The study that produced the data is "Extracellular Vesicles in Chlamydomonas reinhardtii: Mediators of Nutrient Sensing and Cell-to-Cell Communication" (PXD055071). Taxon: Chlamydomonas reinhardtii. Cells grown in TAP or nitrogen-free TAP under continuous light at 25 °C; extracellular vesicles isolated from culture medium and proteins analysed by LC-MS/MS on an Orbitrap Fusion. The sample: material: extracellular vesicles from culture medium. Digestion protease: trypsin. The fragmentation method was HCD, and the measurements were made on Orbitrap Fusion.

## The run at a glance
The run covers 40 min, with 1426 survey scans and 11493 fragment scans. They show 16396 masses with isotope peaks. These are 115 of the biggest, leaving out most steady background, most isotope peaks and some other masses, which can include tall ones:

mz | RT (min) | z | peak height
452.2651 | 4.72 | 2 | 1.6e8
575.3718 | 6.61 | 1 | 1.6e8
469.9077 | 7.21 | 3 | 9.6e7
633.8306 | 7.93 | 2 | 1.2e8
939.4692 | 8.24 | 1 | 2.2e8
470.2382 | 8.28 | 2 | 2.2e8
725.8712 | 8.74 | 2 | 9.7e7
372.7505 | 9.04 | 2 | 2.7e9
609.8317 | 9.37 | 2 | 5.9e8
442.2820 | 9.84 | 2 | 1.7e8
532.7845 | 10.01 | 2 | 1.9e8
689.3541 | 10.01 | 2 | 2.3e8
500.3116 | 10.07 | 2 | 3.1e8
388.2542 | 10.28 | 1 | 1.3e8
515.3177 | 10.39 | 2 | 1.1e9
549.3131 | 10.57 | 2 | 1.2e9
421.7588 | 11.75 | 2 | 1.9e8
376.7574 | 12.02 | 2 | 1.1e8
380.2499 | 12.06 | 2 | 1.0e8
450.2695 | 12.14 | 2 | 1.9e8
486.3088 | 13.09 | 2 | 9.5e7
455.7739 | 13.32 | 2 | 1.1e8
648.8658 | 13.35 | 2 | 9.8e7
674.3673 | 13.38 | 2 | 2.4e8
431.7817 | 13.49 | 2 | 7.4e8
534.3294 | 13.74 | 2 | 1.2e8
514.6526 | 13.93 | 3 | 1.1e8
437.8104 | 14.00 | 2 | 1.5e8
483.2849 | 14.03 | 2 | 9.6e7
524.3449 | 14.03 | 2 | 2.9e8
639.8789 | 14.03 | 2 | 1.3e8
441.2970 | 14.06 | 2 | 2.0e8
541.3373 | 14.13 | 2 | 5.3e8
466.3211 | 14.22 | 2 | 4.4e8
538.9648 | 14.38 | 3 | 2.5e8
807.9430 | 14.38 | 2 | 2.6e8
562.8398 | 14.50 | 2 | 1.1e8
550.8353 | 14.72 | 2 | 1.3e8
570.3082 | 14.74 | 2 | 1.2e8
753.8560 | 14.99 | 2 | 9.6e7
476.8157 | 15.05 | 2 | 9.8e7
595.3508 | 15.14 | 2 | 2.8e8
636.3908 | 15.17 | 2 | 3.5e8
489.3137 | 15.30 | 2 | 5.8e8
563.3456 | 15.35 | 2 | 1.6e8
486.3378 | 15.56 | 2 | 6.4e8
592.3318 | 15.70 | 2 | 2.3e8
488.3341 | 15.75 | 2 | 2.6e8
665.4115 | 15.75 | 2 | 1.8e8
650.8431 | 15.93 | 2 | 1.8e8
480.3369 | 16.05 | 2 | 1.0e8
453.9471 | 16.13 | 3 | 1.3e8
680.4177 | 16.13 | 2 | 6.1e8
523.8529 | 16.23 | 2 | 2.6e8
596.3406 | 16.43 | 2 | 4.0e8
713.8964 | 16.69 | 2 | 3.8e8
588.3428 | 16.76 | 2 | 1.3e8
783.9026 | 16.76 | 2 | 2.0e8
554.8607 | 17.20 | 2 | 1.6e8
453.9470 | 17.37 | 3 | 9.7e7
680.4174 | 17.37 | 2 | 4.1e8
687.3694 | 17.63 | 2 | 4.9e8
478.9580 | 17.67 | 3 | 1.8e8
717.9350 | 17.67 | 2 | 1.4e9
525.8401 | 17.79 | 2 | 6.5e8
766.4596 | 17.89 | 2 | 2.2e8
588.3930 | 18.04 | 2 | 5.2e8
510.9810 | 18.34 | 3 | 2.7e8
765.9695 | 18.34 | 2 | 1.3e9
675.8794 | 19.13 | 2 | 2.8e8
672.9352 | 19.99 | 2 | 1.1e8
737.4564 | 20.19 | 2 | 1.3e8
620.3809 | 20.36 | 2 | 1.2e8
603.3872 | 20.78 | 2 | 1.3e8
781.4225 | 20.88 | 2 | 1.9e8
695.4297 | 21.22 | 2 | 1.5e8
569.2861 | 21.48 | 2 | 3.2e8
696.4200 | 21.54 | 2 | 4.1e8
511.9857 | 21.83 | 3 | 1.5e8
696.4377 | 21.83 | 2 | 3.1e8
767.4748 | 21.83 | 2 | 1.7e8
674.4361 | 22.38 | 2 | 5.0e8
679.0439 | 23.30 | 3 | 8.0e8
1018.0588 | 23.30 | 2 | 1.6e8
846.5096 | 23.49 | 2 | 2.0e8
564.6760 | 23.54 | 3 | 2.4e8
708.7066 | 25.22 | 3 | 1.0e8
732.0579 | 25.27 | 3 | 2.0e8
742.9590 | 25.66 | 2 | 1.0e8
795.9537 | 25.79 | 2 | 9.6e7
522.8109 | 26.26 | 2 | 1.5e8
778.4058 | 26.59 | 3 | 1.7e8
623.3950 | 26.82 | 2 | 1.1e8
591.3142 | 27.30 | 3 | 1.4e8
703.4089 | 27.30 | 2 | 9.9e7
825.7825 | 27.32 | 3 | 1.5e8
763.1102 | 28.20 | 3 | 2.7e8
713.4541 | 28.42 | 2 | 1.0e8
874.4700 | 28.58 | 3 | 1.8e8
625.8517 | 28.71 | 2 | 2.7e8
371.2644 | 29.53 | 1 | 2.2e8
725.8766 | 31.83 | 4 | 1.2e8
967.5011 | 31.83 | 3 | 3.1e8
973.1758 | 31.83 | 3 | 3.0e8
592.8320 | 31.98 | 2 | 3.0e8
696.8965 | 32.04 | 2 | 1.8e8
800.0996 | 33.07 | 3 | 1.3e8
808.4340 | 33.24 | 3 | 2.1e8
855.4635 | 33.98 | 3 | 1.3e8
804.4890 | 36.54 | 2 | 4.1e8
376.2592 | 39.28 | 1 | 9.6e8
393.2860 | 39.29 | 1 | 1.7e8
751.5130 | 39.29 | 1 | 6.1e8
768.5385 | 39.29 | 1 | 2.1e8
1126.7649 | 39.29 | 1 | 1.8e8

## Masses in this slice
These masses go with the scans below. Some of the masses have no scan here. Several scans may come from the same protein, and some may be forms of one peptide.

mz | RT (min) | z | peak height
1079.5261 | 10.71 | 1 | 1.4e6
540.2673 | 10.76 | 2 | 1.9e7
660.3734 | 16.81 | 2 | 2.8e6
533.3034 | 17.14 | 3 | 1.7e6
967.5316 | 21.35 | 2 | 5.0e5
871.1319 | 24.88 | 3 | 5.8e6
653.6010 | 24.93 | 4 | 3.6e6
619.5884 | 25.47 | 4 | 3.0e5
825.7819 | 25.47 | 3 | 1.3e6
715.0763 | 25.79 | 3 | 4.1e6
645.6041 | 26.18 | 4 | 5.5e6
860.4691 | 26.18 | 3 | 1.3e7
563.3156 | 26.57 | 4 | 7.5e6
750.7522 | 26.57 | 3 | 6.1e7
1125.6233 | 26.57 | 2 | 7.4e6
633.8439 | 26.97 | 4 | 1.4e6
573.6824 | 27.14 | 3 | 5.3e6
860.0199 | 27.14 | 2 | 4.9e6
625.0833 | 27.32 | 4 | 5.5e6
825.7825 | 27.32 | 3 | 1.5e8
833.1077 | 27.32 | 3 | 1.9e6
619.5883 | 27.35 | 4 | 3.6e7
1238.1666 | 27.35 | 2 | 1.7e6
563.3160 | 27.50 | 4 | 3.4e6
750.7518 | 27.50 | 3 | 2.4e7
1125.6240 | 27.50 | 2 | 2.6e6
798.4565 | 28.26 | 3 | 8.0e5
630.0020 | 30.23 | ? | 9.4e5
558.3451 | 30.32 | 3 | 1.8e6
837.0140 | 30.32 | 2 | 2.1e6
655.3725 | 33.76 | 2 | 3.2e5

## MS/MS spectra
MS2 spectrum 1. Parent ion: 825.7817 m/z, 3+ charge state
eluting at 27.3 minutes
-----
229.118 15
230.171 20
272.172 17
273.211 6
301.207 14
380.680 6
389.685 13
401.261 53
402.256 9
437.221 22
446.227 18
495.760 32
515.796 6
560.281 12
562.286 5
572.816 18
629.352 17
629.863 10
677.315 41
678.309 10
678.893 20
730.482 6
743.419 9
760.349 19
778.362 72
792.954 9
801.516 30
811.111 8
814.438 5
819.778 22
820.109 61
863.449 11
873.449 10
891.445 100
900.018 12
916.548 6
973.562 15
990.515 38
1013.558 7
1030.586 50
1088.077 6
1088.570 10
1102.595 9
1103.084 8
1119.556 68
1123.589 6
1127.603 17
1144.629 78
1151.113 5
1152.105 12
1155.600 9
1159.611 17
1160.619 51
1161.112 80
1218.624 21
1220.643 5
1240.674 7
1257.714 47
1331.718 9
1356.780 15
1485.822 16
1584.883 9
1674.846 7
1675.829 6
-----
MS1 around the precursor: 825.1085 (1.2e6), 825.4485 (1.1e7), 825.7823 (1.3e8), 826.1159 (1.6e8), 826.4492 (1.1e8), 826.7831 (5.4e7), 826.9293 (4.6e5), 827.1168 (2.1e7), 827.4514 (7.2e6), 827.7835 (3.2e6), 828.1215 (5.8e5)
Fragment matches: 272.172 is y2 +PR; 730.482 is y4 +TK(tmt); 801.516 is y5 +A; 401.261 is y5^2; 916.548 is y6 +D; 973.562 is y7 +G; 1030.586 is y8 +G; 515.796 is y8^2; 1144.629 is y9 +N; 572.816 is y9^2; 1257.714 is y10 +L; 1356.780 is y11 +V; 678.893 is y11^2; 1485.822 is y12 +E; 743.419 is y12^2; 1584.883 is y13 +V; 792.954 is y13^2; 900.018 is y15^2 +TI; 1088.077 is y18^2 +TC(cam)D; 301.207 is b1 +(tmt)-A; 402.256 is b2 +T; 562.286 is b3 +C(cam); 677.315 is b4 +D; 778.362 is b5 +T; 891.445 is b6 +I; 990.515 is b7 +V; 1119.556 is b8 +E; 1218.624 is b9 +V; 1331.718 is b10 +L; 1102.595 is b17^2; 1151.113 is b18^2 +P; 1013.558 is y8-17; 1127.603 is y9-17; 1240.674 is y10-17; 760.349 is b5-18; 273.211 is a1; 863.449 is a6; 819.778 is parent-18^3; 820.109 is parent-17^3; 229.118 is int. VE; 230.171 is tag ion; 1088.570 is y18^2 isotope
Leading candidate: (tmt)-ATC(cam)DTIVEVLNGGDATK(tmt)PR 99%

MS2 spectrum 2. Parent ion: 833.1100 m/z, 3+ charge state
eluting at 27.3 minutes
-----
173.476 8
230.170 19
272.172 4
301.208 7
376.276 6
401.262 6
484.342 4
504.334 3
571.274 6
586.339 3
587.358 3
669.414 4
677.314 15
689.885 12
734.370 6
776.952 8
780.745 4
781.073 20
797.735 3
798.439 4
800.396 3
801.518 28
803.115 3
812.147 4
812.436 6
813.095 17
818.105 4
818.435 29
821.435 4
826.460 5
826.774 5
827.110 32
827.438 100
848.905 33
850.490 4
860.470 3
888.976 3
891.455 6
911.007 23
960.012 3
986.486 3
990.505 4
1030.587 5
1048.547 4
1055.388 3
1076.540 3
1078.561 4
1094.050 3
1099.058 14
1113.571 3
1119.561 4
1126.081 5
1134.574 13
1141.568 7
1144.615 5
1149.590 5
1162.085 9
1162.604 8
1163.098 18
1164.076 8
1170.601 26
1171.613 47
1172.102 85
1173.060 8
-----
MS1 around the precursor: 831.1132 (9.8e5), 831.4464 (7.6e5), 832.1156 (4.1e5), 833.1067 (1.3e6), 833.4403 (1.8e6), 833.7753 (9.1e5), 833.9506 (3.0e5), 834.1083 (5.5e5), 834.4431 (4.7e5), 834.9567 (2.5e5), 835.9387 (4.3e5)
Fragment matches: no assignments
Leading candidate: unknown

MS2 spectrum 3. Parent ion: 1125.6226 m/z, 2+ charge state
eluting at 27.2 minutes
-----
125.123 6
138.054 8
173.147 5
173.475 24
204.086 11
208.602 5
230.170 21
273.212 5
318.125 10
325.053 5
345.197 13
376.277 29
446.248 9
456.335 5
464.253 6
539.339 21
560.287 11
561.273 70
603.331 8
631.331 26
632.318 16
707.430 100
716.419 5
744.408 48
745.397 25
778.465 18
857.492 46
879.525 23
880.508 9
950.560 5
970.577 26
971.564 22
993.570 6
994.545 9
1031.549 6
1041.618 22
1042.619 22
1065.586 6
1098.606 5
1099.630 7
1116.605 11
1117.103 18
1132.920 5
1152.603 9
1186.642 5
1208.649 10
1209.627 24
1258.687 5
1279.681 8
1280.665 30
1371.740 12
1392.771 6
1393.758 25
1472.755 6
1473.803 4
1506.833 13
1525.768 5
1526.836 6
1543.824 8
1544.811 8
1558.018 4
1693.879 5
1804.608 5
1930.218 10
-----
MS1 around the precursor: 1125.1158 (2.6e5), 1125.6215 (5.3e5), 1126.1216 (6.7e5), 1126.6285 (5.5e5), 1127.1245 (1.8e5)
Fragment matches: 376.277 is y1 +K(tmt); 539.339 is y2 +Y; 707.430 is y4 +PA; 778.465 is y5 +A; 879.525 is y6 +T; 994.545 is y7 +N(deam); 1065.586 is y8 +A; 1152.603 is y9 +S; 1209.627 is y10 +G; 1280.665 is y11 +A; 1393.758 is y12 +L; 1506.833 is y13 +L; 345.197 is b1 +(tmt)-D; 446.248 is b2 +T; 560.287 is b3 +N; 631.331 is b4 +A; 744.408 is b5 +L; 857.492 is b6 +L; 970.577 is b7 +L; 1041.618 is b8 +A; 1371.740 is b12; 1472.755 is b13 +T; 1543.824 is b14 +A; 632.318 is y11-17^2; 745.397 is y13-17^2; 1693.879 is b16-18; 603.331 is a4; 716.419 is a5; 1116.605 is parent-18^2; 1117.103 is parent-17^2; 230.170 is tag ion; 1042.619 is b8 isotope
Leading candidate: (tmt)-DTNALLLAGSAN(deam)TAPAYK(tmt) 98%

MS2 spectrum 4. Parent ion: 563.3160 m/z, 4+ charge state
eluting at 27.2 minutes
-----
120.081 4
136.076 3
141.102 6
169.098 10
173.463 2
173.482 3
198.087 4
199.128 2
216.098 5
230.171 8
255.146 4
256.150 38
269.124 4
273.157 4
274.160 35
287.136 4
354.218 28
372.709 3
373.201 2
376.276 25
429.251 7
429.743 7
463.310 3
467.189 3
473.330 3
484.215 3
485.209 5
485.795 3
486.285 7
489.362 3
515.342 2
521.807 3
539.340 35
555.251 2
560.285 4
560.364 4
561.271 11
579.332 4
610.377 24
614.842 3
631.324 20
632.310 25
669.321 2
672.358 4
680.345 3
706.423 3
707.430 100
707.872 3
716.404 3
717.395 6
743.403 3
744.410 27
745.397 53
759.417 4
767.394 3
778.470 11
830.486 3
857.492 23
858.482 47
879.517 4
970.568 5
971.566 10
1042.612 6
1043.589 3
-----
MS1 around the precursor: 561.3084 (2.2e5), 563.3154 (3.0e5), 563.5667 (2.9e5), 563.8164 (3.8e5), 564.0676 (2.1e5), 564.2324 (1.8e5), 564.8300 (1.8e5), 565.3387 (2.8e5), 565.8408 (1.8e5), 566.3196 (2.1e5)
Same neutral mass as scan 3, in a different charge state and at about the same time. A modification may sit on another residue here, which would move the fragments between the two sites. Recurring here: that scan's y1, y2, y4, y5 and y6.
Fragment matches: 376.276 is y1 +K(tmt); 539.340 is y2 +Y; 610.377 is y3 +A; 707.430 is y4 +P; 354.218 is y4^2; 778.470 is y5 +A; 879.517 is y6 +T; 561.271 is b3 +(tmt)-DTN(deam); 632.310 is b4 +A; 745.397 is b5 +L; 858.482 is b6 +L; 971.566 is b7 +L; 1042.612 is b8 +A; 717.395 is a5; 830.486 is a6; 141.102 is int. AP-28; 169.098 is int. AP; 198.087 is int. NT-18; 216.098 is int. NT; 269.124 is int. ANT-18; 287.136 is int. ANT; 136.076 is Imm-Y; 230.171 is tag ion
Leading candidate: (tmt)-DTN(deam)ALLLAGSANTAPAYK(tmt) 95%

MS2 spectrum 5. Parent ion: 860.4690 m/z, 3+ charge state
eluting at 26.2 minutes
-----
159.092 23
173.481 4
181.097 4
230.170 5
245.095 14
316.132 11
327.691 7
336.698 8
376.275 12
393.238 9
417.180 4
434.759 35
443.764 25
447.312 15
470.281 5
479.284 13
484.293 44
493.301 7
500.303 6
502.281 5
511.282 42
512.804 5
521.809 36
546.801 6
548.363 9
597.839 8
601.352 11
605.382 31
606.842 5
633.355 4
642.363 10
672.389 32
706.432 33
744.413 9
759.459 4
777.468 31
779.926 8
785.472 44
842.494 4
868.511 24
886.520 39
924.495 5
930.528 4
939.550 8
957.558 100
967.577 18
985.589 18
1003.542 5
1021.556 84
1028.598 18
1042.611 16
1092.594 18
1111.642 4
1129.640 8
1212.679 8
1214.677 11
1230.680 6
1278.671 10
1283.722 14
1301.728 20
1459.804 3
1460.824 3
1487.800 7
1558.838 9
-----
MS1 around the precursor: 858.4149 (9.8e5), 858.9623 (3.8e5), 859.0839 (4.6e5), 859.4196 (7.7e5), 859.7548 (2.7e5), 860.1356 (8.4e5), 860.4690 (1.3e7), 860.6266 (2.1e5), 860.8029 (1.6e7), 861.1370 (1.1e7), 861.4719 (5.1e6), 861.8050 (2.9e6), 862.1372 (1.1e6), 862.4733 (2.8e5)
Fragment matches: 376.275 is y1 +K(tmt); 447.312 is y2 +A; 548.363 is y3 +T; 605.382 is y4 +G; 706.432 is y5 +T; 777.468 is y6 +A; 924.495 is y7 +M(ox); 1021.556 is y8 +P; 511.282 is y8^2; 1092.594 is y9 +A; 546.801 is y9^2; 1278.671 is y10 +W; 500.303 is b3 +(tmt)-AAQ; 601.352 is b4 +T; 672.389 is b5 +A; 785.472 is b6 +L; 886.520 is b7 +T; 985.589 is b8 +V; 1042.611 is b9 +G; 1129.640 is b10 +S; 1230.680 is b11 +T; 1301.728 is b12 +A; 1487.800 is b13 +W; 1558.838 is b14 +A; 759.459 is y6-18; 957.558 is y8-64; 1003.542 is y8-18; 479.284 is y8-64^2; 502.281 is y8-18^2; 1028.598 is y9-64; 1214.677 is y10-64; 868.511 is b7-18; 967.577 is b8-18; 1111.642 is b10-18; 1212.679 is b11-18; 1283.722 is b12-18; 1459.804 is a13; 245.095 is int. PM(ox); 316.132 is int. APM(ox); 417.180 is int. PM(ox)AT; 159.092 is Imm-W; 230.170 is tag ion
Leading candidate: (tmt)-AAQTALTVGSTAWAPM(ox)ATGTAK(tmt) 99%

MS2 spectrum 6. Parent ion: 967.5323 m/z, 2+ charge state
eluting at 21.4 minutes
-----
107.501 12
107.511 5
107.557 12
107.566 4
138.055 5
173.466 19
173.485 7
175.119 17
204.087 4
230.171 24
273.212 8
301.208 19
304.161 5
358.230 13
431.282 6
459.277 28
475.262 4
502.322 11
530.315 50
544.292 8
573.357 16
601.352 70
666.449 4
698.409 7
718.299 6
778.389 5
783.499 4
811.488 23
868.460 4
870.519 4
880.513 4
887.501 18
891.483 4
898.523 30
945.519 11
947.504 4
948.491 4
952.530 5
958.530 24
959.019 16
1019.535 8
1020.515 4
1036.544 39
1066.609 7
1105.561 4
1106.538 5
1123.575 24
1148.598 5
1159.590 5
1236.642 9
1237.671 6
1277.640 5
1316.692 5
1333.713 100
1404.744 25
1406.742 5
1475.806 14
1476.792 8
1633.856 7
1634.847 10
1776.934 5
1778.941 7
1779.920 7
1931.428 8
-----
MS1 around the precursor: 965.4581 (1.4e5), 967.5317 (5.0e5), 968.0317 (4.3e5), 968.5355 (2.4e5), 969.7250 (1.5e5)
Fragment matches: no assignments
Leading candidate: not identified

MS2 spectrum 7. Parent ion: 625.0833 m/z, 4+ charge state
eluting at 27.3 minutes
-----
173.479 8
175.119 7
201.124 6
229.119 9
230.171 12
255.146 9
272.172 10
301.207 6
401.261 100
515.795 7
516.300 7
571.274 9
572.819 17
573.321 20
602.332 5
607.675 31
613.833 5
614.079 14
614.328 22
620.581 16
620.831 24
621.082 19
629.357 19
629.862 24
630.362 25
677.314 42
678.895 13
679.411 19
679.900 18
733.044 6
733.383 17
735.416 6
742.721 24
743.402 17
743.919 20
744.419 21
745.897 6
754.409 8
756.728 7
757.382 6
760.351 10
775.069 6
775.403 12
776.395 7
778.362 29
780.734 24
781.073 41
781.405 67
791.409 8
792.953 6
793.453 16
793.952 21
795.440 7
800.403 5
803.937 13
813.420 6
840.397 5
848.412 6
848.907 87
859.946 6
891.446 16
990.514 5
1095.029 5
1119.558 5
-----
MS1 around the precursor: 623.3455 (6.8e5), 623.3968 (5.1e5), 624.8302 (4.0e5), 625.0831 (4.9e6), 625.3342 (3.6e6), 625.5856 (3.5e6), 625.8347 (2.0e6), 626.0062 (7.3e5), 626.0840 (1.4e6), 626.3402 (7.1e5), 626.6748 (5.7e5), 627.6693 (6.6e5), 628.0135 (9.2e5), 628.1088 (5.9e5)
Compared with scan 1, the neutral mass is about 21.98 Da heavier. Shared peaks include that scan's b5, b6, b7, y2, y5^2, y8^2, y9^2 and y11^2. Shifted by that mass, divided by the ion's charge: scan 1's y12^2 to 754.409, y13^2 to 803.937.
Fragment matches: 175.119 is y1 +R; 272.172 is y2 +P; 401.261 is y5^2 +ATK(tmt); 515.795 is y8^2 +GGD; 572.819 is y9^2 +N; 629.357 is y10^2 +L; 678.895 is y11^2 +V; 754.409 is y12^2 +E(na); 803.937 is y13^2 +V; 607.675 is y15^3 +TI; 733.044 is y18^3 +TC(cam)D; 301.207 is b1 +(tmt)-A; 677.314 is b4 +TC(cam)D; 778.362 is b5 +T; 891.446 is b6 +I; 990.514 is b7 +V; 255.146 is y2-17; 745.897 is y12-17^2; 760.351 is b5-18; 620.581 is parent-18^4; 620.831 is parent-17^4; 230.171 is tag ion; 516.300 is y8^2 isotope; 573.321 is y9^2 isotope; 621.082 is parent-17^4 isotope; 629.862 is y10^2 isotope; 630.362 is y10^2 2nd isotope
Leading candidate: (tmt)-ATC(cam)DTIVEVLNGGDATK(tmt)PR and a sodium ion in place of a proton (+21.982 Da), position not fixed by the fragments 90%

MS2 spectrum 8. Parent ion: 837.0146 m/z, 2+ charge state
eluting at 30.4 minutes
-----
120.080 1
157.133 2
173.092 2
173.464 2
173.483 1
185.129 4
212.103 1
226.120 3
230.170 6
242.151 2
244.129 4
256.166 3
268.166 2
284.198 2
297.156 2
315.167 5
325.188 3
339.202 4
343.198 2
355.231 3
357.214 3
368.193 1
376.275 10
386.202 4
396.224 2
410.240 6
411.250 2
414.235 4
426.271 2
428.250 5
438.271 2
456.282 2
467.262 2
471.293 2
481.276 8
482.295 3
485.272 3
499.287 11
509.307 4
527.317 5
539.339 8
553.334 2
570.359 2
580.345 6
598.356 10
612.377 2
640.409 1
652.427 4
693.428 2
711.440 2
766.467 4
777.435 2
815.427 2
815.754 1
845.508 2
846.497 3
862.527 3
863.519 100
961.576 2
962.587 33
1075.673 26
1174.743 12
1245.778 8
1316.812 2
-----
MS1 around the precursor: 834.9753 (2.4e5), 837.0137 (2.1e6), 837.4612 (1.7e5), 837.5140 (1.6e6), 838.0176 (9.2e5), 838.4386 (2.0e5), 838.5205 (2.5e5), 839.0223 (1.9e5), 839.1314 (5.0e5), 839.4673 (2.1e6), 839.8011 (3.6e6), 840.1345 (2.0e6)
Fragment matches: 376.275 is y1 +K(tmt); 539.339 is y2 +Y; 652.427 is y3 +L; 766.467 is y4 +N; 863.519 is y5 +P; 962.587 is y6 +V; 1075.673 is y7 +I; 1174.743 is y8 +V; 1245.778 is y9 +A; 1316.812 is y10 +A; 185.129 is b2 +AL; 256.166 is b3 +A; 357.214 is b4 +T; 428.250 is b5 +A; 499.287 is b6 +A; 598.356 is b7 +V; 711.440 is b8 +I; 846.497 is y5-17; 339.202 is b4-18; 410.240 is b5-18; 481.276 is b6-18; 580.345 is b7-18; 693.428 is b8-18; 157.133 is a2; 471.293 is a6; 570.359 is a7; 173.092 is int. AT; 212.103 is int. PN; 226.120 is int. ATA-18; 242.151 is int. AAV; 244.129 is int. ATA; 284.198 is int. AVI; 315.167 is int. ATAA; 325.188 is int. PNL; 343.198 is int. TAAV; 355.231 is int. AAVI; 230.170 is tag ion
Leading candidate: ALATAAVIVPNLYK(tmt) 99%

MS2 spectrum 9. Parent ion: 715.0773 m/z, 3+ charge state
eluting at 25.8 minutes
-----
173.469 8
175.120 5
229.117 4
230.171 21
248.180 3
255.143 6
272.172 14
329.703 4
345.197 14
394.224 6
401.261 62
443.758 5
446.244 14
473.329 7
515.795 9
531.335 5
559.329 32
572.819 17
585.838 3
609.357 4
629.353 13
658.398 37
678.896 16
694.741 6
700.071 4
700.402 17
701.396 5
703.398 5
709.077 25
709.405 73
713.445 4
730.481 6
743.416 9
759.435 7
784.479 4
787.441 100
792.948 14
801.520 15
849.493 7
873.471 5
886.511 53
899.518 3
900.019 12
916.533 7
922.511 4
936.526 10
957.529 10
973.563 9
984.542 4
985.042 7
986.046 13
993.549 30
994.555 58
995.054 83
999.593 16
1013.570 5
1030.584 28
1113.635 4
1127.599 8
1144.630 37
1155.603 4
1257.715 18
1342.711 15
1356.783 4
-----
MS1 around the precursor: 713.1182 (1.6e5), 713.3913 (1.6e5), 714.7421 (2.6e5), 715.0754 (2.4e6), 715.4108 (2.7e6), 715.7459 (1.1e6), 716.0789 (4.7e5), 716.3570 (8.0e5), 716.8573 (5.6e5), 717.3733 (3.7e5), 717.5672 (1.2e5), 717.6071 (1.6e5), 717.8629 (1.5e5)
Compared with scan 1, this peptide measures about 332.11 Da lighter. The peaks in common include that scan's y9, y9^2, y10, y11, y11^2, y12^2, y13^2 and y15^2. Moved by the same mass: scan 1's b4 to 345.197 (b1 here), b5 to 446.244 (b2 here), b6 to 559.329 (b3 here), b7 to 658.398 (b4 here), b8 to 787.441 (b5 here).
Fragment matches: 175.120 is y1 +R; 272.172 is y2 +P; 730.481 is y4 +TK(tmt); 801.520 is y5 +A; 401.261 is y5^2; 916.533 is y6 +D; 973.563 is y7 +G; 1030.584 is y8 +G; 515.795 is y8^2; 1144.630 is y9 +N; 572.819 is y9^2; 1257.715 is y10 +L; 629.353 is y10^2; 1356.783 is y11 +V; 678.896 is y11^2; 743.416 is y12^2 +E; 792.948 is y13^2 +V; 849.493 is y14^2 +I; 900.019 is y15^2 +T; 345.197 is b1 +(tmt)-D; 446.244 is b2 +T; 559.329 is b3 +I; 658.398 is b4 +V; 787.441 is b5 +E; 886.511 is b6 +V; 999.593 is b7 +L; 1113.635 is b8 +N; 1342.711 is b11 +GGD; 936.526 is b14^2 +ATK(tmt); 985.042 is b15^2 +P; 255.143 is y2-17; 713.445 is y4-17; 784.479 is y5-17; 899.518 is y6-17; 1013.570 is y8-17; 1127.599 is y9-17; 531.335 is a3; 709.077 is parent-18^3; 709.405 is parent-17^3; 229.117 is int. VE; 230.171 is tag ion
Leading candidate: (tmt)-DTIVEVLNGGDATK(tmt)PR 99%

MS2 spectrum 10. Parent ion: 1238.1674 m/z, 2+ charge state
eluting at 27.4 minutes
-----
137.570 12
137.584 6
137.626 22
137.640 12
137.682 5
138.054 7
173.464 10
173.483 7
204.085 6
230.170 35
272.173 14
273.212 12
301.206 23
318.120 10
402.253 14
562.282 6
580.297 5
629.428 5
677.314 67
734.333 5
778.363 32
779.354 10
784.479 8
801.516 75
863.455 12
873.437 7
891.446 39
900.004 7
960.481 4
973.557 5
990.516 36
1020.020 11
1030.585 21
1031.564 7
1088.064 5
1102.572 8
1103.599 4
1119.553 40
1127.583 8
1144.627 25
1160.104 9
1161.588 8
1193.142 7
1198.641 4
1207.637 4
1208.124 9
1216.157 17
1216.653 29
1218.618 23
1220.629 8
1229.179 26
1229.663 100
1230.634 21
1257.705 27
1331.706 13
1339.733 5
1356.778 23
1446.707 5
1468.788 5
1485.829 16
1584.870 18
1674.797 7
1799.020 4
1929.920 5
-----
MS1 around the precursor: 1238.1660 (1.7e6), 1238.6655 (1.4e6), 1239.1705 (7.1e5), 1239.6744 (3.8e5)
The same neutral mass as scan 1, in a different charge state and at about the same time. Shared peaks include that scan's y8, y9, y10, y11, y12, y13, y15^2 and y18^2.
Fragment matches: 272.173 is y2 +PR; 629.428 is y3 +K(tmt); 801.516 is y5 +AT; 973.557 is y7 +GD; 1030.585 is y8 +G; 1144.627 is y9 +N; 1257.705 is y10 +L; 1356.778 is y11 +V; 1485.829 is y12 +E; 1584.870 is y13 +V; 1799.020 is y15 +TI; 900.004 is y15^2; 1088.064 is y18^2 +TC(cam)D; 301.206 is b1 +(tmt)-A; 402.253 is b2 +T; 562.282 is b3 +C(cam); 677.314 is b4 +D; 778.363 is b5 +T; 891.446 is b6 +I; 990.516 is b7 +V; 1119.553 is b8 +E; 1218.618 is b9 +V; 1331.706 is b10 +L; 1674.797 is b14; 1102.572 is b17^2 +ATK(tmt); 784.479 is y5-17; 1127.583 is y9-17; 1339.733 is y11-17; 1468.788 is y12-17; 873.437 is b6-18; 273.212 is a1; 1229.179 is parent-18^2; 1229.663 is parent-17^2; 230.170 is tag ion
Leading candidate: (tmt)-ATC(cam)DTIVEVLNGGDATK(tmt)PR 99%

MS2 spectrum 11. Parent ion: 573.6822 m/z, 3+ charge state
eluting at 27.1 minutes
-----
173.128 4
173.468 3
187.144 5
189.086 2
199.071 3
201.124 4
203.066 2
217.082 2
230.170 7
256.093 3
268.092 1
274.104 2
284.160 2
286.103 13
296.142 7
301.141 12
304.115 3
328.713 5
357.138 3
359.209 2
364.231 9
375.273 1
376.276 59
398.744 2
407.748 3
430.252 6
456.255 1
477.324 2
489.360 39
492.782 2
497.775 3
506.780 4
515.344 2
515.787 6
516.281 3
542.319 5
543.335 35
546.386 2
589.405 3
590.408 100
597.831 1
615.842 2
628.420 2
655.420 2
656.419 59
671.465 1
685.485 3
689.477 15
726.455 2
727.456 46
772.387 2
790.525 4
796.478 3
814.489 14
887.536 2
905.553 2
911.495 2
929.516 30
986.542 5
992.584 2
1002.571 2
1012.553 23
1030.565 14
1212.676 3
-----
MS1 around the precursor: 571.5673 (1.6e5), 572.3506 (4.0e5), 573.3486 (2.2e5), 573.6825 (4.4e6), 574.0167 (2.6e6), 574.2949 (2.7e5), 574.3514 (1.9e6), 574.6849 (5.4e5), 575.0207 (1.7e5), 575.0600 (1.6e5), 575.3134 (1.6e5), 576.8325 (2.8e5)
Fragment matches: 376.276 is y1 +K(tmt); 489.360 is y2 +L; 590.408 is y3 +T; 689.477 is y4 +V; 790.525 is y5 +T; 905.553 is y6 +D; 992.584 is y7 +S; 430.252 is b2 +(tmt)-EA; 543.335 is b3 +L; 656.419 is b4 +L; 727.456 is b5 +A; 814.489 is b6 +S; 929.516 is b7 +D; 1030.565 is b8 +T; 671.465 is y4-18; 887.536 is y6-18; 796.478 is b6-18; 1012.553 is b8-18; 1212.676 is b10-18; 515.344 is a3; 628.420 is a4; 1002.571 is a8; 173.128 is int. TV-28; 189.086 is int. DT-28; 199.071 is int. DT-18; 201.124 is int. TV; 203.066 is int. SD; 217.082 is int. DT; 256.093 is int. ASD-18; 274.104 is int. ASD; 286.103 is int. SDT-18; 304.115 is int. SDT; 230.170 is tag ion
Leading candidate: (tmt)-EALLASDTVTLK(tmt) 99%

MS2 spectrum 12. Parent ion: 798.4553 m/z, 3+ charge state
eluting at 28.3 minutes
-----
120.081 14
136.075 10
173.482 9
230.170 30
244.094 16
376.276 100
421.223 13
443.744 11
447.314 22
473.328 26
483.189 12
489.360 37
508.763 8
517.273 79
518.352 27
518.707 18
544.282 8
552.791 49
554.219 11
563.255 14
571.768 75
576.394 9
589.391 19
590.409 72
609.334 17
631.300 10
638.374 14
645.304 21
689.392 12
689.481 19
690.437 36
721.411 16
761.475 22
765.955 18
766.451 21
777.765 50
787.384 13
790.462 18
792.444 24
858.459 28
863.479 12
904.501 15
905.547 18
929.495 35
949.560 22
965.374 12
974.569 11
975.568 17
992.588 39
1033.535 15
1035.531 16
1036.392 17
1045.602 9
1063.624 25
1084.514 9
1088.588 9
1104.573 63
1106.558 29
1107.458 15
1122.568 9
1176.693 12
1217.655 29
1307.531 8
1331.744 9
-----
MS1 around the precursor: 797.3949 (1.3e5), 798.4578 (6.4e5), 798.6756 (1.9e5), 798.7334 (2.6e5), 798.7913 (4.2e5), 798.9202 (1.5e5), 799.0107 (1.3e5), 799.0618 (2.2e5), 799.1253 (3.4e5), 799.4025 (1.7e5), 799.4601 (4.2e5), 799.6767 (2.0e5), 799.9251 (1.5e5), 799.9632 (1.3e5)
Relative to scan 11, this peptide measures about 674.32 Da heavier. Recurring here: scan 11's y1, y2, y3, y4, y6 and y7. Moved by the same mass: that scan's b2 to 1104.573 (b9 here), b3 to 1217.655 (b10 here).
Fragment matches: 376.276 is y1 +K(tmt); 489.360 is y2 +L; 590.409 is y3 +T; 689.481 is y4 +V; 905.547 is y6 +DT; 992.588 is y7 +S; 1063.624 is y8 +A; 1176.693 is y9 +L; 689.392 is b5; 790.462 is b6 +T; 904.501 is b7 +N; 1033.535 is b8 +E; 1104.573 is b9 +A; 1217.655 is b10 +L; 974.569 is y7-18; 975.568 is y7-17; 1045.602 is y8-18; 792.444 is parent-18^3; 230.170 is tag ion
Leading candidate: (tmt)-TVTGTTNEALLASDTVTLK(tmt) 99%

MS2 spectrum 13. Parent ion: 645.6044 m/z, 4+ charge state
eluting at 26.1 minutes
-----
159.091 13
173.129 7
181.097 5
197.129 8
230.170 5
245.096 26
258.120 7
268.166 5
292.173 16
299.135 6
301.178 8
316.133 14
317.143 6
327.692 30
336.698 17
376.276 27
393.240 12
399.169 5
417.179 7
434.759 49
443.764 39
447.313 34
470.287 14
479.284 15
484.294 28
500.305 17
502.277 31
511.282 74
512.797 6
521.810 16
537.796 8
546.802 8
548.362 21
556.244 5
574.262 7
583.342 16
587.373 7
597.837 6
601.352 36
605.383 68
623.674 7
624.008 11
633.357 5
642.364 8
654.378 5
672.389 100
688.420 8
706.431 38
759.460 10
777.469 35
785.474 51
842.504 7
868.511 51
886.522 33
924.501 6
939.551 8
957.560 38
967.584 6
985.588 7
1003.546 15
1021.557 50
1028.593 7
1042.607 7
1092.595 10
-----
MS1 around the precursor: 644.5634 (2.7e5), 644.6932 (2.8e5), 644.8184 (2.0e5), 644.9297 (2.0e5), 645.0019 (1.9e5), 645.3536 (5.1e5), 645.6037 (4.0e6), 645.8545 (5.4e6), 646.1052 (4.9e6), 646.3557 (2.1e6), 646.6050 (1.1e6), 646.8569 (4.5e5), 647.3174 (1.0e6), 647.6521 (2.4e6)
The same neutral mass as scan 5, in a different charge state and at about the same time. Recurring here: scan 5's y4, y5, y6, y7, y8, y8^2, y9 and y9^2.
Fragment matches: 376.276 is y1 +K(tmt); 447.313 is y2 +A; 548.362 is y3 +T; 605.383 is y4 +G; 706.431 is y5 +T; 777.469 is y6 +A; 924.501 is y7 +M(ox); 1021.557 is y8 +P; 511.282 is y8^2; 1092.595 is y9 +A; 546.802 is y9^2; 500.305 is b3 +(tmt)-AAQ; 601.352 is b4 +T; 672.389 is b5 +A; 785.474 is b6 +L; 886.522 is b7 +T; 985.588 is b8 +V; 1042.607 is b9 +G; 587.373 is y4-18; 688.420 is y5-18; 759.460 is y6-18; 957.560 is y8-64; 1003.546 is y8-18; 479.284 is y8-64^2; 502.277 is y8-18^2; 1028.593 is y9-64; 537.796 is y9-18^2; 583.342 is b4-18; 654.378 is b5-18; 868.511 is b7-18; 967.584 is b8-18; 245.096 is int. PM(ox); 316.133 is int. APM(ox); 417.179 is int. PM(ox)AT; 159.091 is Imm-W; 230.170 is tag ion
Leading candidate: (tmt)-AAQTALTVGSTAWAPM(ox)ATGTAK(tmt) 99%

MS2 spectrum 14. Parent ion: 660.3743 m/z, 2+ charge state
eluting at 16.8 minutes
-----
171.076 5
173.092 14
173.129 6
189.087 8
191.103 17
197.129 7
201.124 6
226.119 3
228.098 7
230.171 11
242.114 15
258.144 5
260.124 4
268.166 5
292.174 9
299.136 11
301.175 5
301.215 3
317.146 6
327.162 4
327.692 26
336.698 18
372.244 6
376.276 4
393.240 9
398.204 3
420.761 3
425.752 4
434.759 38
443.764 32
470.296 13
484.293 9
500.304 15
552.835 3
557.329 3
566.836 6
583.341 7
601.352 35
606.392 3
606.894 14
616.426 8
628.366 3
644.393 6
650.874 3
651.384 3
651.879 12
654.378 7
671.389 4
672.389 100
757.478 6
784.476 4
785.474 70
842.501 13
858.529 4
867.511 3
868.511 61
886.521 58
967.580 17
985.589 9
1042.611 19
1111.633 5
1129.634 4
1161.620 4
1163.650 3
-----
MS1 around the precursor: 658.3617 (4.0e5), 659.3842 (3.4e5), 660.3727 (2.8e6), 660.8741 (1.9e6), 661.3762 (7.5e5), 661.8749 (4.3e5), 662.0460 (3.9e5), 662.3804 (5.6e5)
Against scan 5, the neutral mass is about 1259.65 Da lighter. Shared peaks include that scan's b3, b4, b5, b6, b7, b8, b9 and b10.
Fragment matches: 191.103 is y2 +TA; 372.244 is b2 +(tmt)-AA; 500.304 is b3 +Q; 601.352 is b4 +T; 672.389 is b5 +A; 785.474 is b6 +L; 886.521 is b7 +T; 985.589 is b8 +V; 1042.611 is b9 +G; 1129.634 is b10 +S; 173.092 is y2-18; 260.124 is y3-18; 317.146 is y4-18; 583.341 is b4-18; 654.378 is b5-18; 868.511 is b7-18; 967.580 is b8-18; 1111.633 is b10-18; 644.393 is a5; 757.478 is a6; 858.529 is a7; 171.076 is int. ST-18; 173.129 is int. TV-28; 189.087 is int. ST; 201.124 is int. TV; 258.144 is int. TVG; 230.171 is tag ion
Leading candidate: (tmt)-AAQTALTVGSTA 99%

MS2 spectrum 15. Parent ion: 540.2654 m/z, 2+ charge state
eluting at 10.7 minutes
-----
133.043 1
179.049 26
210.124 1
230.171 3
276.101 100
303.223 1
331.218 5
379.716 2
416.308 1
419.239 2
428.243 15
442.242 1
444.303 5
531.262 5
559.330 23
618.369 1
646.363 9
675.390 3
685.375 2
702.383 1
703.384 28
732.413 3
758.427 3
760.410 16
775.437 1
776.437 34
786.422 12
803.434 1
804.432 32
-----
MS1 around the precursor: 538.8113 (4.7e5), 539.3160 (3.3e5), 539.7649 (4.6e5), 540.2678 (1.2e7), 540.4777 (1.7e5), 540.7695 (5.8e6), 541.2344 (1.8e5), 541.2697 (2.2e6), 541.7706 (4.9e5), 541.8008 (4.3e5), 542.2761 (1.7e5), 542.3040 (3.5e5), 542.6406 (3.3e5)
Fragment matches: 179.049 is y1 +C(cam); 276.101 is y2 +P; 331.218 is b1 +(tmt)-T; 444.303 is b2 +L; 559.330 is b3 +D; 646.363 is b4 +S; 703.384 is b5 +G; 804.432 is b6 +T; 685.375 is b5-18; 786.422 is b6-18; 303.223 is a1; 416.308 is a2; 618.369 is a4; 675.390 is a5; 776.437 is a6; 531.262 is parent-18^2; 133.043 is Imm-C(cam); 230.171 is tag ion
Leading candidate: (tmt)-TLDSGTPC(cam) 99%

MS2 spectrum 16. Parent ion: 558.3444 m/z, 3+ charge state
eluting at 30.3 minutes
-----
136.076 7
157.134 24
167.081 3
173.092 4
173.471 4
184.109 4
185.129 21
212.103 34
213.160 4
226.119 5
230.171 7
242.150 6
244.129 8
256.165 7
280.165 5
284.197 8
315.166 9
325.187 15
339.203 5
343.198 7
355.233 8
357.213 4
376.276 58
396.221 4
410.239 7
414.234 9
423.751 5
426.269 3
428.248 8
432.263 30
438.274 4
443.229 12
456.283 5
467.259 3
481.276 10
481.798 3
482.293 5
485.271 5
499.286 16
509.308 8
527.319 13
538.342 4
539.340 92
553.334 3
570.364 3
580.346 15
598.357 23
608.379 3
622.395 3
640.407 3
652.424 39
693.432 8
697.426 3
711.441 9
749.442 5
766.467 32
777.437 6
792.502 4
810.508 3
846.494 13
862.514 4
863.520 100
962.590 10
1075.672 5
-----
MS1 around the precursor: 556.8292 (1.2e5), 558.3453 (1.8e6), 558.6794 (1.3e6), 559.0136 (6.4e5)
Same neutral mass as scan 8, at another charge and at about the same time. Shared peaks include scan 8's b8, y1, y2, y3, y4, y5, y6 and y7.
Fragment matches: 376.276 is y1 +K(tmt); 539.340 is y2 +Y; 652.424 is y3 +L; 766.467 is y4 +N; 863.520 is y5 +P; 432.263 is y5^2; 962.590 is y6 +V; 481.798 is y6^2; 1075.672 is y7 +I; 538.342 is y7^2; 185.129 is b2 +AL; 256.165 is b3 +A; 357.213 is b4 +T; 428.248 is b5 +A; 499.286 is b6 +A; 598.357 is b7 +V; 711.441 is b8 +I; 810.508 is b9 +V; 749.442 is y4-17; 846.494 is y5-17; 423.751 is y5-17^2; 339.203 is b4-18; 410.239 is b5-18; 481.276 is b6-18; 580.346 is b7-18; 693.432 is b8-18; 792.502 is b9-18; 157.134 is a2; 570.364 is a7; 173.092 is int. AT; 184.109 is int. PN-28; 212.103 is int. PN; 213.160 is int. VI; 226.119 is int. ATA-18; 242.150 is int. AAV; 244.129 is int. ATA; 284.197 is int. AVI; 315.166 is int. ATAA; 325.187 is int. PNL; 343.198 is int. TAAV; 355.233 is int. AAVI; 136.076 is Imm-Y; 230.171 is tag ion
Leading candidate: ALATAAVIVPNLYK(tmt) 99%

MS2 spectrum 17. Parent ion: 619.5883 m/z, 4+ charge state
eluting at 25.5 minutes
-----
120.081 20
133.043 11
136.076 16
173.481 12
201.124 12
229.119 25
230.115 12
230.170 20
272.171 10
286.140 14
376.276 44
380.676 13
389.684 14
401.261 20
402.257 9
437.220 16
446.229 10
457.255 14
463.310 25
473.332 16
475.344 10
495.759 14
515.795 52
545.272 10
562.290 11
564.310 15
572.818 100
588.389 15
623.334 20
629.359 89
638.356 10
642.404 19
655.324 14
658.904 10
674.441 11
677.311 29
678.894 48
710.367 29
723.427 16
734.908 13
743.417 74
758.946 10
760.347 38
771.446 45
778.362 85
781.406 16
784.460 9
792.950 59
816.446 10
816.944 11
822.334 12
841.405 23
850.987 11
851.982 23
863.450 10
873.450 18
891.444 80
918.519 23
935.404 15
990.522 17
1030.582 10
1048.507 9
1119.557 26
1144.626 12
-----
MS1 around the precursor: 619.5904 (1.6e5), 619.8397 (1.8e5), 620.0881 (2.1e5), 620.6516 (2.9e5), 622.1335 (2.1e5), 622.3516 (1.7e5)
Same neutral mass as scan 1, at another charge, but 2 min earlier. The peaks in common include scan 1's y5^2, y8, y8^2, y9, y9^2, y11^2, y12^2 and y13^2.
Fragment matches: 272.171 is y2 +PR; 401.261 is y5^2 +ATK(tmt); 1030.582 is y8 +GGD; 515.795 is y8^2; 1144.626 is y9 +N; 572.818 is y9^2; 629.359 is y10^2 +L; 678.894 is y11^2 +V; 743.417 is y12^2 +E; 792.950 is y13^2 +V; 402.257 is b2 +(tmt)-AT; 562.290 is b3 +C(cam); 677.311 is b4 +D; 778.362 is b5 +T; 891.444 is b6 +I; 990.522 is b7 +V; 1119.557 is b8 +E; 564.310 is y9-17^2; 734.908 is y12-17^2; 760.347 is b5-18; 863.450 is a6; 201.124 is int. VE-28; 229.119 is int. VE; 133.043 is Imm-C(cam); 230.170 is tag ion
Leading candidate: (tmt)-ATC(cam)DTIVEVLNGGDATK(tmt)PR 99%

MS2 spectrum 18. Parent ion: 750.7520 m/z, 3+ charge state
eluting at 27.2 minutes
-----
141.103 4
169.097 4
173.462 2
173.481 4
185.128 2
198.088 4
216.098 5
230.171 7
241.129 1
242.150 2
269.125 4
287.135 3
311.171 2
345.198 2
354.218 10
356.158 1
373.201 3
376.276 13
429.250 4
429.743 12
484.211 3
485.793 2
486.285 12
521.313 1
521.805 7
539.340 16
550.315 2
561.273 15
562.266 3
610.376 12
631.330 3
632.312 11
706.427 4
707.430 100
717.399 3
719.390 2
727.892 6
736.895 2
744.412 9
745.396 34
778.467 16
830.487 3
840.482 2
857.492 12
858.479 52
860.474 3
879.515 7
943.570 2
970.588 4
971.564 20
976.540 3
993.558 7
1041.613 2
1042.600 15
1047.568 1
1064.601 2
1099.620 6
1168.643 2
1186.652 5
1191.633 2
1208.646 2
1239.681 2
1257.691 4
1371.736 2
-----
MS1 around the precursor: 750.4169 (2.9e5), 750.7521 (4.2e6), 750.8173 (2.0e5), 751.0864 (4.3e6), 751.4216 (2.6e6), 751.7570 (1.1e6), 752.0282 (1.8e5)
The same neutral mass as scan 4, in a different charge state and at about the same time. Shared peaks include that scan's b8, y1, y2, y3, y4, y4^2, y5 and y6.
Fragment matches: 376.276 is y1 +K(tmt); 539.340 is y2 +Y; 610.376 is y3 +A; 707.430 is y4 +P; 354.218 is y4^2; 778.467 is y5 +A; 879.515 is y6 +T; 993.558 is y7 +N; 1064.601 is y8 +A; 1208.646 is y10 +GS; 345.198 is b1 +(tmt)-D; 561.273 is b3 +TN(deam); 632.312 is b4 +A; 745.396 is b5 +L; 858.479 is b6 +L; 971.564 is b7 +L; 1042.600 is b8 +A; 1099.620 is b9 +G; 1186.652 is b10 +S; 1257.691 is b11 +A; 1371.736 is b12 +N; 976.540 is y7-17; 1047.568 is y8-17; 1191.633 is y10-17; 1168.643 is b10-18; 1239.681 is b11-18; 717.399 is a5; 830.487 is a6; 943.570 is a7; 141.103 is int. AP-28; 169.097 is int. AP; 185.128 is int. AL; 198.088 is int. NT-18; 216.098 is int. NT; 242.150 is int. LAG; 269.125 is int. ANT-18; 287.135 is int. ANT; 230.171 is tag ion
Leading candidate: (tmt)-DTN(deam)ALLLAGSANTAPAYK(tmt) 98%

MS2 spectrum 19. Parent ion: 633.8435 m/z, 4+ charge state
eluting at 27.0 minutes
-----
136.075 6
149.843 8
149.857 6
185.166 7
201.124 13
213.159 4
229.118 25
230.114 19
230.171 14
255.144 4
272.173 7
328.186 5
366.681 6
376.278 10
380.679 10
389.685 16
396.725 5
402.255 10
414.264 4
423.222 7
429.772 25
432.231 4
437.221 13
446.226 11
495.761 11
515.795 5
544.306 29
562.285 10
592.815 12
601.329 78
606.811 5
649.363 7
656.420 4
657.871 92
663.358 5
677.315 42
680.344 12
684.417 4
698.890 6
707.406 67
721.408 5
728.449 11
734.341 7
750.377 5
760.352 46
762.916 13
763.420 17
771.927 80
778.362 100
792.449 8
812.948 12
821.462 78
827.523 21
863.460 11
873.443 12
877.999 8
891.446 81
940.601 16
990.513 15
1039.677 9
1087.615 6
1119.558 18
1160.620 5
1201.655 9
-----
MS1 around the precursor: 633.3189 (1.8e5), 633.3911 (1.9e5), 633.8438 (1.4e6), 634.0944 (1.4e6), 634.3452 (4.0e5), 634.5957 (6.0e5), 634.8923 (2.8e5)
Compared with scan 17, the neutral mass is about 57.02 Da heavier. Shared peaks include that scan's b2, b3, b4, b5, b6, b7, b8 and y2. Shifted by that mass, divided by the ion's charge: scan 17's y8 to 1087.615, y8^2 to 544.306, y9 to 1201.655, y9^2 to 601.329, y10^2 to 657.871.
Fragment matches: 272.173 is y2 +PR; 515.795 is y7^2; 1087.615 is y8 +G; 544.306 is y8^2; 1201.655 is y9 +N; 601.329 is y9^2; 657.871 is y10^2 +L; 707.406 is y11^2 +V; 771.927 is y12^2 +E; 821.462 is y13^2 +V; 877.999 is y14^2 +I; 402.255 is b2 +(tmt)-AT; 562.285 is b3 +C(cam); 677.315 is b4 +D; 778.362 is b5 +T; 891.446 is b6 +I; 990.513 is b7 +V; 1119.558 is b8 +E; 255.144 is y2-17; 592.815 is y9-17^2; 649.363 is y10-17^2; 698.890 is y11-17^2; 762.916 is y12-18^2; 763.420 is y12-17^2; 812.948 is y13-17^2; 760.352 is b5-18; 873.443 is b6-18; 185.166 is int. IV-28; 201.124 is int. VE-28; 213.159 is int. IV; 229.118 is int. VE; 328.186 is int. VEV; 230.171 is tag ion
Leading candidate: (tmt)-ATC(cam)DTIVEVLNGGD(cam)ATK(tmt)PR 55%

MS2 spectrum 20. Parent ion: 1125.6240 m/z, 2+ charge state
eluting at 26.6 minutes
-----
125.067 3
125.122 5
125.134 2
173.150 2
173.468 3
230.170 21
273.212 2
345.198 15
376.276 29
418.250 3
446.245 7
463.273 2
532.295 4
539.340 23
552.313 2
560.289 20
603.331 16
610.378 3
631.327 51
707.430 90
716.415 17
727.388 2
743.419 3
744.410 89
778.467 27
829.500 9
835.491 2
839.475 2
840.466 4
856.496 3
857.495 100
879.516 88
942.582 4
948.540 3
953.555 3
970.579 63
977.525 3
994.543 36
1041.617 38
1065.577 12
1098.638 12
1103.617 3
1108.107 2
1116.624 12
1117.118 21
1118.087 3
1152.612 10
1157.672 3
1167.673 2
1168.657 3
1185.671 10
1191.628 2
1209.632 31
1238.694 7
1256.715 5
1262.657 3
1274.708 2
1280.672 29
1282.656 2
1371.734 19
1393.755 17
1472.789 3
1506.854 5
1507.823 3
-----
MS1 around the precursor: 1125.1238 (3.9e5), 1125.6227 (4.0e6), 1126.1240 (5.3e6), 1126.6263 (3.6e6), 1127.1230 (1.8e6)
Same neutral mass as scan 18, at another charge. A modification may sit on another residue here, which would move the fragments between the two sites. Recurring here: scan 18's b1, b12, y1, y2, y3, y4, y5 and y6.
Fragment matches: 376.276 is y1 +K(tmt); 539.340 is y2 +Y; 610.378 is y3 +A; 707.430 is y4 +P; 778.467 is y5 +A; 879.516 is y6 +T; 994.543 is y7 +N(deam); 1065.577 is y8 +A; 1152.612 is y9 +S; 1209.632 is y10 +G; 1280.672 is y11 +A; 1393.755 is y12 +L; 345.198 is b1 +(tmt)-D; 446.245 is b2 +T; 560.289 is b3 +N; 631.327 is b4 +A; 744.410 is b5 +L; 857.495 is b6 +L; 970.579 is b7 +L; 1041.617 is b8 +A; 1098.638 is b9 +G; 1185.671 is b10 +S; 1256.715 is b11 +A; 1371.734 is b12 +N(deam); 1472.789 is b13 +T; 977.525 is y7-17; 1191.628 is y10-18; 1262.657 is y11-18; 727.388 is b5-17; 840.466 is b6-17; 953.555 is b7-17; 1238.694 is b11-18; 418.250 is a2; 532.295 is a3; 603.331 is a4; 716.415 is a5; 829.500 is a6; 942.582 is a7; 1157.672 is a10; 1116.624 is parent-18^2; 1117.118 is parent-17^2; 230.170 is tag ion
Leading candidate: (tmt)-DTNALLLAGSAN(deam)TAPAYK(tmt) 99%

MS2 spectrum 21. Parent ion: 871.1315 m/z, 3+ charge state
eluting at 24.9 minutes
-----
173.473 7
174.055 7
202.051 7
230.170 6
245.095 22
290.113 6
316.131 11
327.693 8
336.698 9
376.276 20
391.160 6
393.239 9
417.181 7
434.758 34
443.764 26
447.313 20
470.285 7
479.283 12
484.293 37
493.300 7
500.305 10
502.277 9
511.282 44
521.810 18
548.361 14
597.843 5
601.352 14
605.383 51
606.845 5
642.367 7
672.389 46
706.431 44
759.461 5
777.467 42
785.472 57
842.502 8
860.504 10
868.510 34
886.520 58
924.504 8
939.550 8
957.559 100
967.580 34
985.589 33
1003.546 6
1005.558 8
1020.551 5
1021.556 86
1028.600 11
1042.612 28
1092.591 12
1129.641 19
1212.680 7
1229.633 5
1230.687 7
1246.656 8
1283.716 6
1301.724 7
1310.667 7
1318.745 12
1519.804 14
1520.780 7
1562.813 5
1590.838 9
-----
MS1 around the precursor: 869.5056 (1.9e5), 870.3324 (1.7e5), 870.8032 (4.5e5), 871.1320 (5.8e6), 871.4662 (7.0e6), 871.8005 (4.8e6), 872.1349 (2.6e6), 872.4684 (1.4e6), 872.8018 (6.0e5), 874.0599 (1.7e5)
Compared with scan 13, this peptide measures about 31.98 Da heavier. Shared peaks include scan 13's y3, y4, y5, y6, y7, y8, y8^2 and y9.
Fragment matches: 376.276 is y1 +K(tmt); 447.313 is y2 +A; 548.361 is y3 +T; 605.383 is y4 +G; 706.431 is y5 +T; 777.467 is y6 +A; 924.504 is y7 +M(ox); 1021.556 is y8 +P; 511.282 is y8^2; 1092.591 is y9 +A; 1310.667 is y10 +W(diox); 500.305 is b3 +(tmt)-AAQ; 601.352 is b4 +T; 672.389 is b5 +A; 785.472 is b6 +L; 886.520 is b7 +T; 985.589 is b8 +V; 1042.612 is b9 +G; 1129.641 is b10 +S; 1230.687 is b11 +T; 1301.724 is b12 +A; 1519.804 is b13 +W(diox); 1590.838 is b14 +A; 759.461 is y6-18; 860.504 is y7-64; 957.559 is y8-64; 1003.546 is y8-18; 479.283 is y8-64^2; 502.277 is y8-18^2; 1028.600 is y9-64; 1562.813 is y14-64; 868.510 is b7-18; 967.580 is b8-18; 1212.680 is b11-18; 1283.716 is b12-18; 245.095 is int. PM(ox); 290.113 is int. AW(diox); 316.131 is int. APM(ox); 391.160 is int. TAW(diox); 417.181 is int. PM(ox)AT; 230.170 is tag ion
Leading candidate: (tmt)-AAQTALTVGSTAW(diox)APM(ox)ATGTAK(tmt) 90%

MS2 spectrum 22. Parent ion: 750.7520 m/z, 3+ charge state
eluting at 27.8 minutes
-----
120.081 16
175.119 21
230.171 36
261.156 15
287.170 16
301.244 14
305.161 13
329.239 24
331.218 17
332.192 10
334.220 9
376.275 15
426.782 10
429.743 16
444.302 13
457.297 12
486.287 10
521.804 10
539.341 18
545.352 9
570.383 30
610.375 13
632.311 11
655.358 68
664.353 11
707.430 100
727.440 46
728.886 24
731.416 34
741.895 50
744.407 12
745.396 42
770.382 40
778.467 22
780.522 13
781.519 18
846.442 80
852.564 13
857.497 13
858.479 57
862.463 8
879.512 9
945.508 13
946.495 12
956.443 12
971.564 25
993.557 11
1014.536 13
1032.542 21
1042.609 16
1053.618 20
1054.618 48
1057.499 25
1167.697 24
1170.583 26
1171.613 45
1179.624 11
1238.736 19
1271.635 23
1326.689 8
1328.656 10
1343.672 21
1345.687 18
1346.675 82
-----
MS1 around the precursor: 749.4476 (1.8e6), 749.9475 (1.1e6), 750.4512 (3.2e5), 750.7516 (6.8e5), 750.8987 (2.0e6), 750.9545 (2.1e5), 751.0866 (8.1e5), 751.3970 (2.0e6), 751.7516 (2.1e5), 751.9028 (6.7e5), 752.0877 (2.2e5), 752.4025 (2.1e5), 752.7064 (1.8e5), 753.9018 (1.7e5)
Same precursor as scan 18. Shared peaks include scan 18's b8, y1, y2, y3, y4, y5, y6 and y7.
Fragment matches: 376.275 is y1 +K(tmt); 539.341 is y2 +Y; 610.375 is y3 +A; 707.430 is y4 +P; 778.467 is y5 +A; 879.512 is y6 +T; 993.557 is y7 +N; 632.311 is b4; 745.396 is b5 +L; 858.479 is b6 +L; 971.564 is b7 +L; 1042.609 is b8 +A; 230.171 is tag ion
Leading candidate: (tmt)-DTN(deam)ALLLAGSANTAPAYK(tmt) 95%

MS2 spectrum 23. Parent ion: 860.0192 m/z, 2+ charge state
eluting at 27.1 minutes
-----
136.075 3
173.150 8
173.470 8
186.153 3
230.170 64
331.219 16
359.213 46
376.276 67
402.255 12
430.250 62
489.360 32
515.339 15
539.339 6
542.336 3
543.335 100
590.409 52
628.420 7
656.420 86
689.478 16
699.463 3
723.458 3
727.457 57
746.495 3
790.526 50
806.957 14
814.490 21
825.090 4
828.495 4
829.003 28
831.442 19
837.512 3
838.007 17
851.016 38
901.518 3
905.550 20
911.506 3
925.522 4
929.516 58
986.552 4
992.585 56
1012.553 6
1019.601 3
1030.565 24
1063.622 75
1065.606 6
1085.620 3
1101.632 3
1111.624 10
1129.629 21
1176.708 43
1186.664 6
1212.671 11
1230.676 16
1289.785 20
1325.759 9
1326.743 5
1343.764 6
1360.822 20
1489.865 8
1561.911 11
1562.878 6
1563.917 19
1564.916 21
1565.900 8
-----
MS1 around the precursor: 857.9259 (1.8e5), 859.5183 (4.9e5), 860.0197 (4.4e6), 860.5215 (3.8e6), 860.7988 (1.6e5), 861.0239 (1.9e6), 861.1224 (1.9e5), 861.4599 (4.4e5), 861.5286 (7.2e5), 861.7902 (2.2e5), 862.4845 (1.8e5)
The same neutral mass as scan 11, in a different charge state and at about the same time. The peaks in common include scan 11's b8, y1, y2, y3, y4, y5, y6 and y7.
Fragment matches: 376.276 is y1 +K(tmt); 489.360 is y2 +L; 590.409 is y3 +T; 689.478 is y4 +V; 790.526 is y5 +T; 905.550 is y6 +D; 992.585 is y7 +S; 1063.622 is y8 +A; 1176.708 is y9 +L; 1289.785 is y10 +L; 1360.822 is y11 +A; 359.213 is b1 +(tmt)-E; 430.250 is b2 +A; 543.335 is b3 +L; 656.420 is b4 +L; 727.457 is b5 +A; 814.490 is b6 +S; 929.516 is b7 +D; 1030.565 is b8 +T; 1129.629 is b9 +V; 1230.676 is b10 +T; 1343.764 is b11 +L; 911.506 is b7-18; 1012.553 is b8-18; 1111.624 is b9-18; 1212.671 is b10-18; 1325.759 is b11-18; 331.219 is a1; 402.255 is a2; 515.339 is a3; 628.420 is a4; 699.463 is a5; 901.518 is a7; 1101.632 is a9; 851.016 is parent-18^2; 230.170 is tag ion
Leading candidate: (tmt)-EALLASDTVTLK(tmt) 99%

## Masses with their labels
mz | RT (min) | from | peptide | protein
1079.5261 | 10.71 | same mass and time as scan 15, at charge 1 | (tmt)-TLDSGTPC(cam) | Uncharacterized protein (A0A2K3DCH9)
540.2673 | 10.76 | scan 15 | (tmt)-TLDSGTPC(cam) | Uncharacterized protein (A0A2K3DCH9)
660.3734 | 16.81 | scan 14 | (tmt)-AAQTALTVGSTA | Uncharacterized protein (A0A2K3DCH9)
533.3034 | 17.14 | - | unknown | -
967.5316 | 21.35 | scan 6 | unknown | -
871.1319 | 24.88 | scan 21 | (tmt)-AAQTALTVGSTAW(diox)APM(ox)ATGTAK(tmt) | Uncharacterized protein (A0A2K3DCH9)
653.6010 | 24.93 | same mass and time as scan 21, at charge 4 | (tmt)-AAQTALTVGSTAW(diox)APM(ox)ATGTAK(tmt) | Uncharacterized protein (A0A2K3DCH9)
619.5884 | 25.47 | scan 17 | (tmt)-ATC(cam)DTIVEVLNGGDATK(tmt)PR | Uncharacterized protein (A0A2K3DCH9)
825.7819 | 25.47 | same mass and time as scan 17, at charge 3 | (tmt)-ATC(cam)DTIVEVLNGGDATK(tmt)PR | Uncharacterized protein (A0A2K3DCH9)
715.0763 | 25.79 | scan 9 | (tmt)-DTIVEVLNGGDATK(tmt)PR | Uncharacterized protein (A0A2K3DCH9)
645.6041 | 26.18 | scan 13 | (tmt)-AAQTALTVGSTAWAPM(ox)ATGTAK(tmt) | Uncharacterized protein (A0A2K3DCH9)
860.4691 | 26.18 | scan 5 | (tmt)-AAQTALTVGSTAWAPM(ox)ATGTAK(tmt) | Uncharacterized protein (A0A2K3DCH9)
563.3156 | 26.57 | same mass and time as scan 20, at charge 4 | (tmt)-DTNALLLAGSAN(deam)TAPAYK(tmt) | Uncharacterized protein (A0A2K3DCH9)
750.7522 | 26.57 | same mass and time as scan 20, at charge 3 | (tmt)-DTNALLLAGSAN(deam)TAPAYK(tmt) | Uncharacterized protein (A0A2K3DCH9)
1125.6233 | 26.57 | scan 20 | (tmt)-DTNALLLAGSAN(deam)TAPAYK(tmt) | Uncharacterized protein (A0A2K3DCH9)
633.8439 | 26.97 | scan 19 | (tmt)-ATC(cam)DTIVEVLNGGD(cam)ATK(tmt)PR (uncertain) | Uncharacterized protein (A0A2K3DCH9), if the peptide is right
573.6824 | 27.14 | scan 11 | (tmt)-EALLASDTVTLK(tmt) | Uncharacterized protein (A0A2K3DCH9)
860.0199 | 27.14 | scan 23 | (tmt)-EALLASDTVTLK(tmt) | Uncharacterized protein (A0A2K3DCH9)
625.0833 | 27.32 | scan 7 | (tmt)-ATC(cam)DTIVEVLNGGDATK(tmt)PR and a sodium ion in place of a proton (+21.982 Da), position not fixed by the fragments | Uncharacterized protein (A0A2K3DCH9)
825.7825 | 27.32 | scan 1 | (tmt)-ATC(cam)DTIVEVLNGGDATK(tmt)PR | Uncharacterized protein (A0A2K3DCH9)
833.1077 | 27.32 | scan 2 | unknown | -
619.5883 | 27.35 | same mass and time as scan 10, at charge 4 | (tmt)-ATC(cam)DTIVEVLNGGDATK(tmt)PR | Uncharacterized protein (A0A2K3DCH9)
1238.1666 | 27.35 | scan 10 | (tmt)-ATC(cam)DTIVEVLNGGDATK(tmt)PR | Uncharacterized protein (A0A2K3DCH9)
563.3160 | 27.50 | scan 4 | (tmt)-DTN(deam)ALLLAGSANTAPAYK(tmt) | Uncharacterized protein (A0A2K3DCH9)
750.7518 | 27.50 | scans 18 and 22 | (tmt)-DTN(deam)ALLLAGSANTAPAYK(tmt) | Uncharacterized protein (A0A2K3DCH9)
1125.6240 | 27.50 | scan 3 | (tmt)-DTNALLLAGSAN(deam)TAPAYK(tmt) | Uncharacterized protein (A0A2K3DCH9)
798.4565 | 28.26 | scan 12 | (tmt)-TVTGTTNEALLASDTVTLK(tmt) | Uncharacterized protein (A0A2K3DCH9)
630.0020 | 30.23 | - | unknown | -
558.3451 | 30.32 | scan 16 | ALATAAVIVPNLYK(tmt) | Uncharacterized protein (A0A2K3DCH9)
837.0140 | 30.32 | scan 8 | ALATAAVIVPNLYK(tmt) | Uncharacterized protein (A0A2K3DCH9)
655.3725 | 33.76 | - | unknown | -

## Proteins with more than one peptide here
- Scans 1, 3, 4, 5, 7, 8, 9, 10, 11, 12, 13, 14, 15, 16, 17, 18, 20, 21, 22 and 23: 9 peptides of Uncharacterized protein (CHLRE_09g392867v5, A0A2K3DCH9). These scans cover residues 1228-1259, 1395-1421, 1645-1663 and 1765-1786 of its 4389 residues. Scan 19 may belong here too.